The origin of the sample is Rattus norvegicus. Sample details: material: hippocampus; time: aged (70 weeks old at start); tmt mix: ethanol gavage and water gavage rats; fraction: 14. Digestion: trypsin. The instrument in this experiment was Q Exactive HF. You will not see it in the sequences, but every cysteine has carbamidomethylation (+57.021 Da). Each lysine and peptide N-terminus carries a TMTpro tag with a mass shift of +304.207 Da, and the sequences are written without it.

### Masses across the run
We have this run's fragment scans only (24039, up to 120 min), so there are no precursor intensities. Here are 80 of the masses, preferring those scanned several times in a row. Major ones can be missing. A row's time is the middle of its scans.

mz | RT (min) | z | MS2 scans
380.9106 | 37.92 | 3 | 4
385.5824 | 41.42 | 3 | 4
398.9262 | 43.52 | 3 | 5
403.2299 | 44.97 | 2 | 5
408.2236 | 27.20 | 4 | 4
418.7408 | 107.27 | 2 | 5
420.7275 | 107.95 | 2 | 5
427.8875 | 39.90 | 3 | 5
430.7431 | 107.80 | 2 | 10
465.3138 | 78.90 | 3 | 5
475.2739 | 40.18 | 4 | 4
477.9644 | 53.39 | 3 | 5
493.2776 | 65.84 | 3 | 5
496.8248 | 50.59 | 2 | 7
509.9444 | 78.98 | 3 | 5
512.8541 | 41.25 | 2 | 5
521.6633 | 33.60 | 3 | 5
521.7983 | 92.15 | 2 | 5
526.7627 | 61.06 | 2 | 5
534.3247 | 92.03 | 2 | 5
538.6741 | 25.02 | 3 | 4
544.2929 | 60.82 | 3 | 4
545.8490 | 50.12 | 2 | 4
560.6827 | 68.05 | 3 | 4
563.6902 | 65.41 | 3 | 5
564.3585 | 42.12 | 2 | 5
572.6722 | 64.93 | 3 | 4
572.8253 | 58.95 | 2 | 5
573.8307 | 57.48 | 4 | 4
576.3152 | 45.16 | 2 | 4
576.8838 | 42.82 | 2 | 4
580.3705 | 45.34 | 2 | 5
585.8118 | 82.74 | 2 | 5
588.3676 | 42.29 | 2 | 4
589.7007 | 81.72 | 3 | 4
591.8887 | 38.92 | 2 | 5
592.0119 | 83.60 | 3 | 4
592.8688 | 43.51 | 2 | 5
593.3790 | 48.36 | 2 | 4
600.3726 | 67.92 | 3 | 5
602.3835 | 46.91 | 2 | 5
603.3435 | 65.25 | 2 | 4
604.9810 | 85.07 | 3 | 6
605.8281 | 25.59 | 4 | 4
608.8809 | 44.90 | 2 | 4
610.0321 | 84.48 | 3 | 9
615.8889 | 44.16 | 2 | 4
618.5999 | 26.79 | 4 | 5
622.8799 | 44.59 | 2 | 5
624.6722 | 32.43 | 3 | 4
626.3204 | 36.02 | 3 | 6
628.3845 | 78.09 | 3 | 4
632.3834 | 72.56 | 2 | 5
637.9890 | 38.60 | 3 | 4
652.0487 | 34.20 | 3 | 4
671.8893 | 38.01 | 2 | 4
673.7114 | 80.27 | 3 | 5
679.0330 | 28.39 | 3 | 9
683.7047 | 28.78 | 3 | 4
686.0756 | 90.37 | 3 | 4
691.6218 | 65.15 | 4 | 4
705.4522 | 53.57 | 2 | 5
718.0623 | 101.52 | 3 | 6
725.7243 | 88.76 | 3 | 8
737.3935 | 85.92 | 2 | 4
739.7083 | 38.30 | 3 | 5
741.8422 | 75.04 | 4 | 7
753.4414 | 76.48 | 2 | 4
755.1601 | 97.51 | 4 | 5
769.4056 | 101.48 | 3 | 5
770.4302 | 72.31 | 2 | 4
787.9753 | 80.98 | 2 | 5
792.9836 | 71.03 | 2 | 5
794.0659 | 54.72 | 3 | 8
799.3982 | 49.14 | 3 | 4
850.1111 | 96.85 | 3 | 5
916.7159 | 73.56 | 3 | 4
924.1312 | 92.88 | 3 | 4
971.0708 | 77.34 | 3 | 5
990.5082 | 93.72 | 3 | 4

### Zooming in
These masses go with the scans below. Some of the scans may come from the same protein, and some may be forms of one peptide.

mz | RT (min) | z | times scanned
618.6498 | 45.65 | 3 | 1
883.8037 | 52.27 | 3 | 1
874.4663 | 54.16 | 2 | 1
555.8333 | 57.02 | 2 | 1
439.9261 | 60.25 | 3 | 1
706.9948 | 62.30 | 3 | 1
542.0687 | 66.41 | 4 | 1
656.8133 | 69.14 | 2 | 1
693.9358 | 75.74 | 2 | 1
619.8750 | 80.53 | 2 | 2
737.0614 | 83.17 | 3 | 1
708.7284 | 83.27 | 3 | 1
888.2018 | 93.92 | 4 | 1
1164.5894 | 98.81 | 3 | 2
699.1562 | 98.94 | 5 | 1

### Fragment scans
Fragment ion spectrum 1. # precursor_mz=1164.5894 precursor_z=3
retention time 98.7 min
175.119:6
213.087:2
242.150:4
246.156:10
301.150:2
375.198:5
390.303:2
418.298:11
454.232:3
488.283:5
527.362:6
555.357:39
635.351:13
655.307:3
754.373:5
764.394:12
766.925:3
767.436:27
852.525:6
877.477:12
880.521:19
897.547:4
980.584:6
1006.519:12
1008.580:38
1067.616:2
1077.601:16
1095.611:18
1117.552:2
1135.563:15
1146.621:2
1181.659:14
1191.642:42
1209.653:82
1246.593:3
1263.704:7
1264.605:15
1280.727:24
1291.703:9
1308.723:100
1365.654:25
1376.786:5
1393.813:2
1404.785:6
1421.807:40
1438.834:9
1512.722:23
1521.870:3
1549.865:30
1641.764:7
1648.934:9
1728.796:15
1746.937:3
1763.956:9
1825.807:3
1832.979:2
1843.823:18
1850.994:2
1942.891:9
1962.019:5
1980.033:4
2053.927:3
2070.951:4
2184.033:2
Fragment matches: 175.119 y1+ +R | 246.156 y2+ +A | 375.198 y3+ +E | 488.283 y4+ +L | 635.351 y5+ +F | 764.394 y6+ +E | 877.477 y7+ +I | 1006.519 y8+ +E | 1135.563 y9+ +E | 1264.605 y10+ +E | 1365.654 y11+ +T | 1512.722 y12+ +F | 1641.764 y13+ +E | 1728.796 y14+ +S | 1843.823 y15+ +D | 1942.891 y16+ +V | 2070.951 y17+ +Q | 2184.033 y18+ +L | 418.298 b1+ +L | 555.357 b2+ +H | 767.436 b4+ +PD | 880.521 b5+ +L | 1008.580 b6+ +Q | 1095.611 b7+ +S | 1209.653 b8+ +N | 1308.723 b9+ +V | 1421.807 b10+ +L | 1549.865 b11+ +Q | 1648.934 b12+ +V | 1763.956 b13+ +D | 1850.994 b14+ +S | 1980.033 b15+ +E | 1117.552 y9-H2O+ | 1246.593 y10-H2O+ | 1825.807 y15-H2O+ | 2053.927 y17-NH3+ | 1077.601 b7-H2O+ | 1191.642 b8-H2O+ | 1291.703 b9-NH3+ | 1404.785 b10-NH3+ | 766.925 b11-NH3++ | 1746.937 b13-NH3+ | 1832.979 b14-H2O+ | 1962.019 b15-H2O+ | 390.303 a1+ | 527.362 a2+ | 852.525 a5+ | 980.584 a6+ | 1067.616 a7+ | 1181.659 a8+ | 1280.727 a9+ | 1393.813 a10+ | 1521.870 a11+ | 213.087 int. PD | 242.150 int. LQ | 301.150 int. SNV | 454.232 int. PDLQ | 655.307 int. PDLQSN
Matches:
1. LHPDLQSNVLQVDSEFTEEEIEFLEAR	near certain, 99%

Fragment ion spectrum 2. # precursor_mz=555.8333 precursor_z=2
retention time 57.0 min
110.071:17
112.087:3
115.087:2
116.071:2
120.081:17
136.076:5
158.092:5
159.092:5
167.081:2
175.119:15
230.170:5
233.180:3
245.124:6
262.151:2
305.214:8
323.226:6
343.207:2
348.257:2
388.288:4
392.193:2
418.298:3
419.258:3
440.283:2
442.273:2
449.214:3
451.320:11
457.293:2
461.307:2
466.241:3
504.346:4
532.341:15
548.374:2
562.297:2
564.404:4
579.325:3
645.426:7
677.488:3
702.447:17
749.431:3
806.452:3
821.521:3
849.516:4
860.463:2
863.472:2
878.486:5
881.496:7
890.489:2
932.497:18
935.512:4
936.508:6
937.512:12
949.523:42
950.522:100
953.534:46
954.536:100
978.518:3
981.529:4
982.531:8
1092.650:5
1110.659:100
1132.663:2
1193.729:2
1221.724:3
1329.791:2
Fragment matches: 175.119 y1+ +R | 262.151 y2+ +S | 466.241 y4+ +GF | 579.325 y5+ +I | 749.431 y7+ +GL | 419.258 b2+ +GG | 532.341 b3+ +L | 645.426 b4+ +I | 702.447 b5+ +G | 849.516 b6+ +F | 158.092 y1-NH3+ | 245.124 y2-NH3+ | 392.193 y3-NH3+ | 449.214 y4-NH3+ | 562.297 y5-NH3+ | 504.346 a3+ | 821.521 a6+ | 1110.659 precursor+ | 112.087 immonium R-NH3 | 120.081 immonium F | 305.214 intact tag
Matches:
1. GGLIGFSR	near certain, 99%

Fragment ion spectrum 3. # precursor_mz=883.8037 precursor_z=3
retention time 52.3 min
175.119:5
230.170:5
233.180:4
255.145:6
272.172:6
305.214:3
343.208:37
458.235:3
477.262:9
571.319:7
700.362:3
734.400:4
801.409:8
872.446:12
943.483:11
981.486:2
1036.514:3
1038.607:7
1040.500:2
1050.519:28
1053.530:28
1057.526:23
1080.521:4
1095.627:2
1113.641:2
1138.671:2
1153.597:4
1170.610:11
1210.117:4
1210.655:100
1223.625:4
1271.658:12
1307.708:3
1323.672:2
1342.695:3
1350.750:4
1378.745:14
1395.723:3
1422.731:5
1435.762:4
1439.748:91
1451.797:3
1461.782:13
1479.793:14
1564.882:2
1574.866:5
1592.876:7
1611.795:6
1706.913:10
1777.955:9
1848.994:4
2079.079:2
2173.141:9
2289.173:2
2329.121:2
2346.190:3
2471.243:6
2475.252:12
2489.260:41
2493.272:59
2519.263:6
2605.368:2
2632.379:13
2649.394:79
Fragment matches: 175.119 y1+ +R | 272.172 y2+ +P | 343.208 y3+ +A | 458.235 y4+ +D | 571.319 y5+ +I | 700.362 y6+ +E | 801.409 y7+ +T | 872.446 y8+ +A | 943.483 y9+ +A | 1057.526 y10+ +N | 1170.610 y11+ +I | 1271.658 y12+ +T | 1342.695 y13+ +A | 1439.748 y14+ +P | 1611.795 y16+ +GD | 2173.141 y18+ +KE | 477.262 b2+ +GD | 1038.607 b4+ +KE | 1095.627 b5+ +G | 1210.655 b6+ +D | 1307.708 b7+ +P | 1378.745 b8+ +A | 1479.793 b9+ +T | 1592.876 b10+ +I | 1706.913 b11+ +N | 1777.955 b12+ +A | 1848.994 b13+ +A | 2079.079 b15+ +TE | 255.145 y2-NH3+ | 1040.500 y10-NH3+ | 1422.731 y14-NH3+ | 1461.782 b9-H2O+ | 1574.866 b10-H2O+ | 2289.173 b17-H2O+ | 1350.750 a8+ | 1451.797 a9+ | 1564.882 a10+ | 2649.394 precursor+ | 734.400 int. DKEG | 305.214 intact tag
Matches:
1. GDKEGDPATINAATEIDAPR	near certain, 99%

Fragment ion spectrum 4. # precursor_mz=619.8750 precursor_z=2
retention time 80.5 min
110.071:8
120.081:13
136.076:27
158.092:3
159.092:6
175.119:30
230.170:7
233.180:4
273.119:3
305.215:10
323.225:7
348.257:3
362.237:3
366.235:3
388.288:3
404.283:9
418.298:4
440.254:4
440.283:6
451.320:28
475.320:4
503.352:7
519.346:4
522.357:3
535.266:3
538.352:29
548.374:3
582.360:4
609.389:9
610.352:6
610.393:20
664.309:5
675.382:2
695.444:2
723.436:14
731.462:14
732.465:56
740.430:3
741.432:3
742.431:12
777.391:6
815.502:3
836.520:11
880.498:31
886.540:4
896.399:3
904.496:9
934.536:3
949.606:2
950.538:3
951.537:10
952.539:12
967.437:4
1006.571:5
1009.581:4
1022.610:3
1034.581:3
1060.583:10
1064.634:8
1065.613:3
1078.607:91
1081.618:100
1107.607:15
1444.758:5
Fragment matches: 175.119 y1+ +R | 362.237 b1+ +G | 610.352 b3+ +FT | 723.436 b4+ +L | 836.520 b5+ +L | 949.606 b6+ +L | 1064.634 b7+ +D | 158.092 y1-NH3+ | 273.119 y2-NH3+ | 582.360 a3+ | 695.444 a4+ | 120.081 immonium F | 305.215 intact tag
Matches:
1. GFTLLLDR	very likely, 90%

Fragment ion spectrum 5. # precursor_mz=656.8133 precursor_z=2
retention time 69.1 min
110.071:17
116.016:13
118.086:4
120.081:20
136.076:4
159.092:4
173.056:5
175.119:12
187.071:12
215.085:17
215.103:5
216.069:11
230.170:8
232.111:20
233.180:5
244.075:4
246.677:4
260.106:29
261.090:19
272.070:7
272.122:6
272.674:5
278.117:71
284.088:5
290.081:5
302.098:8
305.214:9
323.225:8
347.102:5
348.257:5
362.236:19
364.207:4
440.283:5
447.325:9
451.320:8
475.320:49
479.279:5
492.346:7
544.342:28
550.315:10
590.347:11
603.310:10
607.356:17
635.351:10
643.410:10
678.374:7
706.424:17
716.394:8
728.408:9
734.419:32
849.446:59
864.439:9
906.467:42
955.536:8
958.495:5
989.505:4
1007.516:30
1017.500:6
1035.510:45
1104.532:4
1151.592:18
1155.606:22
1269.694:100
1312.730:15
Fragment matches: 118.086 y1+ +V | 278.117 y2+ +C | 362.236 b1+ +G | 475.320 b2+ +L | 635.351 b3+ +C | 734.419 b4+ +V | 849.446 b5+ +D | 906.467 b6+ +G | 1035.510 b7+ +E | 260.106 y2-H2O+ | 1017.500 b7-H2O+ | 447.325 a2+ | 607.356 a3+ | 706.424 a4+ | 1007.516 a7+ | 272.122 int. VDG | 284.088 int. DGE-H2O | 302.098 int. DGE | 347.102 int. GEC | 305.214 intact tag
Matches:
1. GLCVDGECV	near certain, 99%

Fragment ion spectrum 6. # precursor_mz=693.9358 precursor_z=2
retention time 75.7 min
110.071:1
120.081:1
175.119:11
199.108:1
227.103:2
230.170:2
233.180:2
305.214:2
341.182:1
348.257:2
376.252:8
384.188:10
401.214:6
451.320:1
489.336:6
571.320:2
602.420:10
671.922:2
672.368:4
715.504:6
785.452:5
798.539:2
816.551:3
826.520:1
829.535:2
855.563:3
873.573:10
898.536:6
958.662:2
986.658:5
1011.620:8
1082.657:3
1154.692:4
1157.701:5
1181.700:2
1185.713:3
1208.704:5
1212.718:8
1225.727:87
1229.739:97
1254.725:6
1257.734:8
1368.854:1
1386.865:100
Fragment matches: 175.119 y1+ +R | 401.214 y3+ +PE | 571.320 y5+ +GI | 672.368 y6+ +T | 785.452 y7+ +I | 898.536 y8+ +L | 1011.620 y9+ +L | 376.252 b1+ +A | 489.336 b2+ +L | 602.420 b3+ +L | 715.504 b4+ +I | 816.551 b5+ +T | 873.573 b6+ +G | 986.658 b7+ +I | 384.188 y3-NH3+ | 798.539 b5-H2O+ | 855.563 b6-H2O+ | 348.257 a1+ | 958.662 a7+ | 1386.865 precursor+ | 305.214 intact tag
Matches:
1. ALLITGIPER	near certain, 99%

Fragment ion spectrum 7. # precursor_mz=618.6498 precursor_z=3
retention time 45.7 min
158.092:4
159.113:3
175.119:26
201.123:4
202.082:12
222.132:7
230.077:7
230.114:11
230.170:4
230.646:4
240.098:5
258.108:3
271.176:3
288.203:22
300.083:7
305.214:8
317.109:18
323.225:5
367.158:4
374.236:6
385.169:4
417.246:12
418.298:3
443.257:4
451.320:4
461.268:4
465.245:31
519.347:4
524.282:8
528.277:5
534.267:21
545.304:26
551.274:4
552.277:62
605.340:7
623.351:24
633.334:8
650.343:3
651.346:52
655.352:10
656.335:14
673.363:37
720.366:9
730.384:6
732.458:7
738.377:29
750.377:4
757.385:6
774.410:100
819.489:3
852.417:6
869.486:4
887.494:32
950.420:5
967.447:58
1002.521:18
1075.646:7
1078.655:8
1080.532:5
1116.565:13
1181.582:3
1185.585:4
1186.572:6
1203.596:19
Fragment matches: 175.119 y1+ +R | 288.203 y2+ +I | 417.246 y3+ +E | 545.304 y4+ +Q | 673.363 y5+ +Q | 774.410 y6+ +T | 887.494 y7+ +L | 1002.521 y8+ +D | 1116.565 y9+ +N | 1203.596 y10+ +S | 465.245 b1+ +C | 552.277 b2+ +S | 651.346 b3+ +V | 738.377 b4+ +S | 852.417 b5+ +N | 967.447 b6+ +D | 1080.532 b7+ +L | 1181.582 b8+ +T | 158.092 y1-NH3+ | 271.176 y2-NH3+ | 528.277 y4-NH3+ | 655.352 y5-H2O+ | 656.335 y5-NH3+ | 757.385 y6-NH3+ | 869.486 y7-H2O+ | 1185.585 y10-H2O+ | 1186.572 y10-NH3+ | 534.267 b2-H2O+ | 633.334 b3-H2O+ | 720.366 b4-H2O+ | 950.420 b6-NH3+ | 524.282 a2+ | 623.351 a3+ | 202.082 int. SN | 230.077 int. ND | 230.114 int. TQ | 240.098 int. QE-H2O | 258.108 int. QE | 317.109 int. SND | 305.214 intact tag
Matches:
1. CSVSNDLTQQEIR	near certain, 99%

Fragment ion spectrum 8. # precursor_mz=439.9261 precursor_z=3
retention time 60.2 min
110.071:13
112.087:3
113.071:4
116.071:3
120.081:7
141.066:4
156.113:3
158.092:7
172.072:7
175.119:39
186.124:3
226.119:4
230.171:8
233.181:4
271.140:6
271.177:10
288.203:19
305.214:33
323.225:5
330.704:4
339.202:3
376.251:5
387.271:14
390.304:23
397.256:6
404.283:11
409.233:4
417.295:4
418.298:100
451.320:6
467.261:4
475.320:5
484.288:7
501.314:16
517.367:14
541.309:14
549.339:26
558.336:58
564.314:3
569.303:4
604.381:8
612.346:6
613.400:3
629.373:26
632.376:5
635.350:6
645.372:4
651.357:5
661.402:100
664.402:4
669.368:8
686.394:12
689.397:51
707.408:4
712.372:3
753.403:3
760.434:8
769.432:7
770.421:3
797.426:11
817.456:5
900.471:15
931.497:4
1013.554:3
Fragment matches: 175.119 y1+ +R | 288.203 y2+ +L | 387.271 y3+ +V | 501.314 y4+ +N | 558.336 y5+ +G | 629.373 y6+ +A | 686.394 y7+ +G | 769.432 y8+ +T(-h2o) | 900.471 y9+ +M | 418.298 b1+ +L | 549.339 b2+ +M | 632.376 b3+ +T(-h2o) | 689.397 b4+ +G | 760.434 b5+ +A | 817.456 b6+ +G | 931.497 b7+ +N | 158.092 y1-NH3+ | 271.177 y2-NH3+ | 484.288 y4-NH3+ | 541.309 y5-NH3+ | 612.346 y6-NH3+ | 669.368 y7-NH3+ | 390.304 a1+ | 604.381 a3+ | 661.402 a4+ | 113.071 int. T(-h2o)G-CO | 141.066 int. T(-h2o)G | 172.072 int. GN | 271.140 int. GNV | 112.087 immonium R-NH3 | 305.214 intact tag
Matches:
1. LMT(-h2o)GAGNVLR	very likely, 90%

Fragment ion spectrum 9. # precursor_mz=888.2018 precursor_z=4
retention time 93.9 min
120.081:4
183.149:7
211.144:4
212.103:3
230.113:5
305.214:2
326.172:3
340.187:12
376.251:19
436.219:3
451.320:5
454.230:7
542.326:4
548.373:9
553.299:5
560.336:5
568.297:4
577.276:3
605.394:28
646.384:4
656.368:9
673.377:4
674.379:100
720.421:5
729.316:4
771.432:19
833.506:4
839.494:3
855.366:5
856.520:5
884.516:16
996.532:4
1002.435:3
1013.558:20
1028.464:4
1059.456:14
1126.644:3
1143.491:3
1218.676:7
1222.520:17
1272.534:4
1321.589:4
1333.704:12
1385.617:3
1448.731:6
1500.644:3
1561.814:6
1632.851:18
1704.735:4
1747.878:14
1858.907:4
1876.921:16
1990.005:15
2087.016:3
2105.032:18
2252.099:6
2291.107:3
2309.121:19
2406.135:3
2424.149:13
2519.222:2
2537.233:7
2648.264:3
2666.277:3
Fragment matches: 451.320 y1+ +K | 548.373 y2+ +P | 605.394 y3+ +G | 720.421 y4+ +D | 833.506 y5+ +L | 1218.676 y8+ +RND | 1333.704 y9+ +D | 1448.731 y10+ +D | 1561.814 y11+ +L | 1632.851 y12+ +A | 1747.878 y13+ +D | 1876.921 y14+ +E | 1990.005 y15+ +L | 2105.032 y16+ +D | 2252.099 y17+ +F | 2309.121 y18+ +G | 2424.149 y19+ +D | 2537.233 y20+ +L | 2666.277 y21+ +E | 376.251 b1+ +A | 560.336 b3+ +PS | 674.379 b4+ +N | 771.432 b5+ +P | 884.516 b6+ +L | 1013.558 b7+ +E | 1126.644 b8+ +L | 1858.907 y14-H2O+ | 2087.016 y16-H2O+ | 2291.107 y18-H2O+ | 2406.135 y19-H2O+ | 2519.222 y20-H2O+ | 2648.264 y21-H2O+ | 542.326 b3-H2O+ | 656.368 b4-H2O+ | 996.532 b7-NH3+ | 646.384 a4+ | 856.520 a6+ | 183.149 int. PL-CO | 211.144 int. PL | 212.103 int. NP | 340.187 int. PLE | 454.230 int. NPLE | 568.297 int. PLELD | 120.081 immonium F | 305.214 intact tag
Matches:
1. APSNPLELDGFDLEDALDDRNDLDGPK	near certain, 99%

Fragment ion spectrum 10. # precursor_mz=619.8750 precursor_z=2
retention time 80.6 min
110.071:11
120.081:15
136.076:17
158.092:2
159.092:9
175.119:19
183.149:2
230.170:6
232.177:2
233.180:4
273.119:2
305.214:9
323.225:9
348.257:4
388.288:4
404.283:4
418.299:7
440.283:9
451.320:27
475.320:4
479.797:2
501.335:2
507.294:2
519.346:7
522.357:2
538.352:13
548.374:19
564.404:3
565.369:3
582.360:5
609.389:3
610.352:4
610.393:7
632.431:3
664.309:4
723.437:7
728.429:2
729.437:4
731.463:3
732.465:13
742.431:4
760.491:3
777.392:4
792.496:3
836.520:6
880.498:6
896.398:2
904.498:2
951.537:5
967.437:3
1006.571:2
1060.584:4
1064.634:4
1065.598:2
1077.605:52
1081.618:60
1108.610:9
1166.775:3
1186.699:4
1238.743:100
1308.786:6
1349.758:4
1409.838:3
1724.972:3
Same precursor as scan 4 and at about the same time. Shared peaks include scan 4's b3+, b4+, b5+, b7+ and y1+.
Fragment matches: 175.119 y1+ +R | 610.352 b3+ +GFT | 723.437 b4+ +L | 836.520 b5+ +L | 1064.634 b7+ +LD | 158.092 y1-NH3+ | 273.119 y2-NH3+ | 582.360 a3+ | 1238.743 precursor+ | 120.081 immonium F | 305.214 intact tag
Matches:
1. GFTLLLDR	likely, 70%

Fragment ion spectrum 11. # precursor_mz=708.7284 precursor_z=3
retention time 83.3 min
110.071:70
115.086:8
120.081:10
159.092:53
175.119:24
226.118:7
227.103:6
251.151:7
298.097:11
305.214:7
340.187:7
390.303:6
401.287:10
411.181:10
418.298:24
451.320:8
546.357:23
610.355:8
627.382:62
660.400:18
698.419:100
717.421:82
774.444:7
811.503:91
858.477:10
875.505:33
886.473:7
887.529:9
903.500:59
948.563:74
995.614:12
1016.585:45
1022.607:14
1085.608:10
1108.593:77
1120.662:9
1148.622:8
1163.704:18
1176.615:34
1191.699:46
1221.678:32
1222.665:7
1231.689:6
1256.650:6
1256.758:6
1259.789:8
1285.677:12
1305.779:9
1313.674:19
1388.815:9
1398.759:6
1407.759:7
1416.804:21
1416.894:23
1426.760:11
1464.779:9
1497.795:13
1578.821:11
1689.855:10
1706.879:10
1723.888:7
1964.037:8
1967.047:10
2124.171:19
Fragment matches: 175.119 y1+ +R | 401.287 y3+ +II | 627.382 y5+ +PE | 698.419 y6+ +A | 811.503 y7+ +L | 948.563 y8+ +H | 1108.593 y9+ +C | 1221.678 y10+ +L | 1407.759 y11+ +W | 1464.779 y12+ +G | 1578.821 y13+ +N | 1706.879 y14+ +Q | 418.298 b1+ +I | 546.357 b2+ +Q | 660.400 b3+ +N | 717.421 b4+ +G | 903.500 b5+ +W | 1016.585 b6+ +L | 1176.615 b7+ +C | 1313.674 b8+ +H | 1426.760 b9+ +L | 1497.795 b10+ +A | 1723.888 b12+ +PE | 610.355 y5-NH3+ | 1689.855 y14-NH3+ | 886.473 b5-NH3+ | 390.303 a1+ | 875.505 a5+ | 1148.622 a7+ | 1285.677 a8+ | 1398.759 a9+ | 2124.171 precursor+ | 227.103 int. PE | 251.151 int. HL | 298.097 int. CH | 340.187 int. PEI | 411.181 int. LCH | 110.071 immonium H | 159.092 immonium W | 305.214 intact tag
Matches:
1. IQNGWLCHLAPEIIR	near certain, 99%

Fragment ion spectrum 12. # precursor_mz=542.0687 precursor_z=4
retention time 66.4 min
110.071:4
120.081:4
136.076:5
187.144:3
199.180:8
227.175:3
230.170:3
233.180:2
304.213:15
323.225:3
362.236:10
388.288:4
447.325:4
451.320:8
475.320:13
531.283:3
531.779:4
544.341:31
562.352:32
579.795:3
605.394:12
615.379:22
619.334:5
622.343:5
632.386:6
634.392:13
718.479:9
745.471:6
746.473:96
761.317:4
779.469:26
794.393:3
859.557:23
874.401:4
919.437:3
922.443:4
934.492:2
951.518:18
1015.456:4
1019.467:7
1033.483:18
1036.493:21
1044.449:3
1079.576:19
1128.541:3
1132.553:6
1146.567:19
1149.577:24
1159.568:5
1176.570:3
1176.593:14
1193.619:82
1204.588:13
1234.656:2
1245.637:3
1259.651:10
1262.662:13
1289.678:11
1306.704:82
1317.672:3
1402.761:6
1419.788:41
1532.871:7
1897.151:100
Fragment matches: 451.320 y1+ +K | 304.213 y2++ +R | 779.469 y4+ +GD | 951.518 y6+ +GD | 1079.576 y7+ +Q | 1193.619 y8+ +N | 1306.704 y9+ +L | 1419.788 y10+ +L | 1532.871 y11+ +L | 362.236 b1+ +G | 475.320 b2+ +I | 562.352 b3+ +S | 746.473 b5+ +AL | 859.557 b6+ +L | 934.492 y6-NH3+ | 531.283 y7-H2O++ | 531.779 y7-NH3++ | 1176.593 y8-NH3+ | 1289.678 y9-NH3+ | 1402.761 y10-NH3+ | 544.341 b3-H2O+ | 615.379 b4-H2O+ | 447.325 a2+ | 718.479 a5+ | 199.180 int. LL-CO | 227.175 int. LL
Matches:
1. GISALLLNQGDGDRK	near certain, 99%

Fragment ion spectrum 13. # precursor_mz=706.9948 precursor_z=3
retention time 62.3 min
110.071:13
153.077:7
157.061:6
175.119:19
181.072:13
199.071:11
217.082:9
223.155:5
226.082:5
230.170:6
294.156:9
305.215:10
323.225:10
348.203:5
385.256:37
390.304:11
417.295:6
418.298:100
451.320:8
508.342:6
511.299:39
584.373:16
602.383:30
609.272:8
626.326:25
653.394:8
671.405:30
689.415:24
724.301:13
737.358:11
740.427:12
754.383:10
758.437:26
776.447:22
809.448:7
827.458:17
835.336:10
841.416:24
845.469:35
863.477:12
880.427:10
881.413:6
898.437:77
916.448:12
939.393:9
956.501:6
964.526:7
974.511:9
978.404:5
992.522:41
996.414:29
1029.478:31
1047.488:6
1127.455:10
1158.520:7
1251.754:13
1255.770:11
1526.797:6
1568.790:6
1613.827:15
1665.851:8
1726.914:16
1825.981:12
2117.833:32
Fragment matches: 175.119 y1+ +R | 385.256 y3+ +PL | 609.272 y5+ +GS(ph) | 724.301 y6+ +D | 939.393 y8+ +SQ | 996.414 y9+ +G | 1127.455 y10+ +M | 418.298 b1+ +L | 602.383 b3+ +PS | 689.415 b4+ +S | 776.447 b5+ +S | 863.477 b6+ +S | 992.522 b7+ +E | 511.299 y5-H3PO4+ | 626.326 y6-H3PO4+ | 754.383 y7-H3PO4+ | 835.336 y7-NH3+ | 841.416 y8-H3PO4+ | 898.437 y9-H3PO4+ | 978.404 y9-H2O+ | 1029.478 y10-H3PO4+ | 1158.520 y11-H3PO4+ | 584.373 b3-H2O+ | 671.405 b4-H2O+ | 758.437 b5-H2O+ | 845.469 b6-H2O+ | 974.511 b7-H2O+ | 390.304 a1+ | 964.526 a7+ | 199.071 int. SE-H2O | 217.082 int. SE | 305.215 intact tag
Matches:
1. LPSSSSEMGSQDGS(ph)PLR	near certain, 99%

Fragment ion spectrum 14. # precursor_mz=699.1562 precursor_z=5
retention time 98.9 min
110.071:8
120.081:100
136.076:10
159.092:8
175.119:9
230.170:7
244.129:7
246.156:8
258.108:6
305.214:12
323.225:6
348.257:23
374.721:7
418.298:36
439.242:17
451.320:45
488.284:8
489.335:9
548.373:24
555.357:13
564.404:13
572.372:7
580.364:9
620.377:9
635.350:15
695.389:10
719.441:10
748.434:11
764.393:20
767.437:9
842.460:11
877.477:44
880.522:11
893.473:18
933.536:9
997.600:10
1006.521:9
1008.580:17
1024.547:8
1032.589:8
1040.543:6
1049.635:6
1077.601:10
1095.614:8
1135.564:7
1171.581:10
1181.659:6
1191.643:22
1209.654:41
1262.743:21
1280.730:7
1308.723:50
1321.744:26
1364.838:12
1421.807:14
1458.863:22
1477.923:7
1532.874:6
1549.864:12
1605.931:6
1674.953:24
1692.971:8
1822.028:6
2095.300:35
Same neutral mass as scan 1, in a different charge state and at about the same time. Shared peaks include scan 1's y1+, y2+, y4+, y5+, y6+, y7+, y8+ and y9+.
Fragment matches: 175.119 y1+ +R | 246.156 y2+ +A | 488.284 y4+ +LE | 635.350 y5+ +F | 764.393 y6+ +E | 877.477 y7+ +I | 439.242 y7++ | 1006.521 y8+ +E | 1135.564 y9+ +E | 418.298 b1+ +L | 555.357 b2+ +H | 767.437 b4+ +PD | 880.522 b5+ +L | 1008.580 b6+ +Q | 1095.614 b7+ +S | 1209.654 b8+ +N | 1308.723 b9+ +V | 1421.807 b10+ +L | 1549.864 b11+ +Q | 1077.601 b7-H2O+ | 1191.643 b8-H2O+ | 1181.659 a8+ | 1280.730 a9+ | 110.071 immonium H | 120.081 immonium F | 305.214 intact tag
Matches:
1. LHPDLQSNVLQVDSEFTEEEIEFLEAR	near certain, 99%

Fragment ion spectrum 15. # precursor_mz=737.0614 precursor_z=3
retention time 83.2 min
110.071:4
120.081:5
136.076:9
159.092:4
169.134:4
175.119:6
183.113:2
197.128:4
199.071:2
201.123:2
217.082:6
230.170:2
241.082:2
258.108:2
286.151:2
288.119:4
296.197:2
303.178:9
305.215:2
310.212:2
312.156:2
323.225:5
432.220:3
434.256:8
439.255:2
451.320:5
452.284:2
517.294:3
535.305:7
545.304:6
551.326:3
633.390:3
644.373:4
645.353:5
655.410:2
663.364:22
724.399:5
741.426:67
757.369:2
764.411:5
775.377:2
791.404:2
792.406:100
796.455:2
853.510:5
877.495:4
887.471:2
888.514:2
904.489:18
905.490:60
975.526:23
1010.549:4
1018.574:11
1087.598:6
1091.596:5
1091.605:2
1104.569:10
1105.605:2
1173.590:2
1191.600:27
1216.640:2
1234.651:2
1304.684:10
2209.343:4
Fragment matches: 175.119 y1+ +R | 303.178 y2+ +Q | 432.220 y3+ +E | 545.304 y4+ +L | 644.373 y5+ +V | 741.426 y6+ +P | 904.489 y7+ +Y | 975.526 y8+ +A | 1104.569 y9+ +E | 1191.600 y10+ +S | 1304.684 y11+ +L | 434.256 b1+ +E | 535.305 b2+ +T | 663.364 b3+ +Q | 792.406 b4+ +E | 905.490 b5+ +L | 1018.574 b6+ +L | 1105.605 b7+ +S | 1234.651 b8+ +E | 286.151 y2-NH3+ | 724.399 y6-NH3+ | 1173.590 y10-H2O+ | 517.294 b2-H2O+ | 645.353 b3-H2O+ | 775.377 b4-NH3+ | 887.471 b5-H2O+ | 1087.598 b7-H2O+ | 1216.640 b8-H2O+ | 764.411 a4+ | 877.495 a5+ | 169.134 int. PV-CO | 183.113 int. LS-H2O | 197.128 int. PV | 199.071 int. SE-H2O | 201.123 int. LS | 217.082 int. SE | 258.108 int. QE | 288.119 int. SEA | 310.212 int. PVL | 439.255 int. PVLE | 136.076 immonium Y | 305.215 intact tag
Matches:
1. ETQELLSEAYPVLEQR	near certain, 99%

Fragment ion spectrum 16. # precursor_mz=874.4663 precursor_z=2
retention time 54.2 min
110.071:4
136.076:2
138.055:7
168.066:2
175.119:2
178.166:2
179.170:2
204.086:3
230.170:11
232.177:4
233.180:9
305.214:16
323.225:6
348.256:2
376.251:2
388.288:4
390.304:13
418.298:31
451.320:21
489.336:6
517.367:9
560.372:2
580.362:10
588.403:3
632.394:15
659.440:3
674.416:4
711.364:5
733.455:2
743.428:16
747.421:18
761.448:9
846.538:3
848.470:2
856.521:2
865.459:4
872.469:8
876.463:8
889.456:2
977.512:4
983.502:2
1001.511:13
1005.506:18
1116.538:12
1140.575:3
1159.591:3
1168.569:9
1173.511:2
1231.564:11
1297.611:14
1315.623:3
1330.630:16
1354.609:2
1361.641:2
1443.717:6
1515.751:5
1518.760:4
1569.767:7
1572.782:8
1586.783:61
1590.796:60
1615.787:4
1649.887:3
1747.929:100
Fragment matches: 451.320 y1+ +K | 580.362 y2+ +E | 743.428 y3+ +Y | 872.469 y4+ +E | 1001.511 y5+ +E | 1116.538 y6+ +D | 1231.564 y7+ +D | 1330.630 y8+ +V | 418.298 b1+ +I | 517.367 b2+ +V | 632.394 b3+ +D | 747.421 b4+ +D | 876.463 b5+ +E | 1005.506 b6+ +E | 1168.569 b7+ +Y | 1297.611 b8+ +E | 983.502 y5-H2O+ | 390.304 a1+ | 848.470 a5+ | 977.512 a6+ | 1140.575 a7+ | 865.459 precursor-H2O++ | 1747.929 precursor+ | 136.076 immonium Y | 305.214 intact tag
Matches:
1. IVDDEEYEK	near certain, 99%

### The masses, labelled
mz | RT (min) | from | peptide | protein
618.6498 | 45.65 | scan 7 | CSVSNDLTQQEIR | Ksr1
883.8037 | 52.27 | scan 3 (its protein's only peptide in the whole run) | GDKEGDPATINAATEIDAPR | Tnc (rests on one peptide)
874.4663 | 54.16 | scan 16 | IVDDEEYEK | Slc8a2
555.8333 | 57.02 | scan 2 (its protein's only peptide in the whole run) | GGLIGFSR | Cbr4 (rests on one peptide)
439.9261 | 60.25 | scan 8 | LMT(-h2o)GAGNVLR | Slc8a2
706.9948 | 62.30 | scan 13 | LPSSSSEMGSQDGS(ph)PLR | Ggt7
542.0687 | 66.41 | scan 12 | GISALLLNQGDGDRK | Slc8a2
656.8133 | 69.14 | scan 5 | GLCVDGECV | Tnr
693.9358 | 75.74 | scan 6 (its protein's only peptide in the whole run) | ALLITGIPER | Pnma8b (rests on one peptide)
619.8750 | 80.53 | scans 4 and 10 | GFTLLLDR | Vezt
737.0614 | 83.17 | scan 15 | ETQELLSEAYPVLEQR | Vezt
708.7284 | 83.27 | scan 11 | IQNGWLCHLAPEIIR | a variant or close relative of Ksr1
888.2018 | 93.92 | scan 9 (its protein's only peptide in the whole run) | APSNPLELDGFDLEDALDDRNDLDGPK | Cd99l2 (rests on one peptide)
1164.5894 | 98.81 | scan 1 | LHPDLQSNVLQVDSEFTEEEIEFLEAR | Ggt7
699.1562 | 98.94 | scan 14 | LHPDLQSNVLQVDSEFTEEEIEFLEAR | Ggt7

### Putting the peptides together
- Scans 1, 13 and 14: 2 peptides of Glutathione hydrolase 7 (Ggt7, Q99MZ4). These scans cover residues 70-86 and 596-622 of its 662 residues.
- Scans 4 and 15: 2 peptides of Vezatin (Vezt, Q5XI52). These scans cover residues 234-241 and 463-478 of its 782 residues. Scan 10 may belong here too.
- Scans 7 and 11: 2 peptides of Kinase suppressor of ras 1 (Ksr1, A0A8I6AAT0) or of its close relatives.
- Scans 8, 12 and 16: 3 peptides of Sodium/calcium exchanger 2 (Slc8a2, P48768). These scans cover residues 360-369, 595-603 and 620-634 of its 921 residues.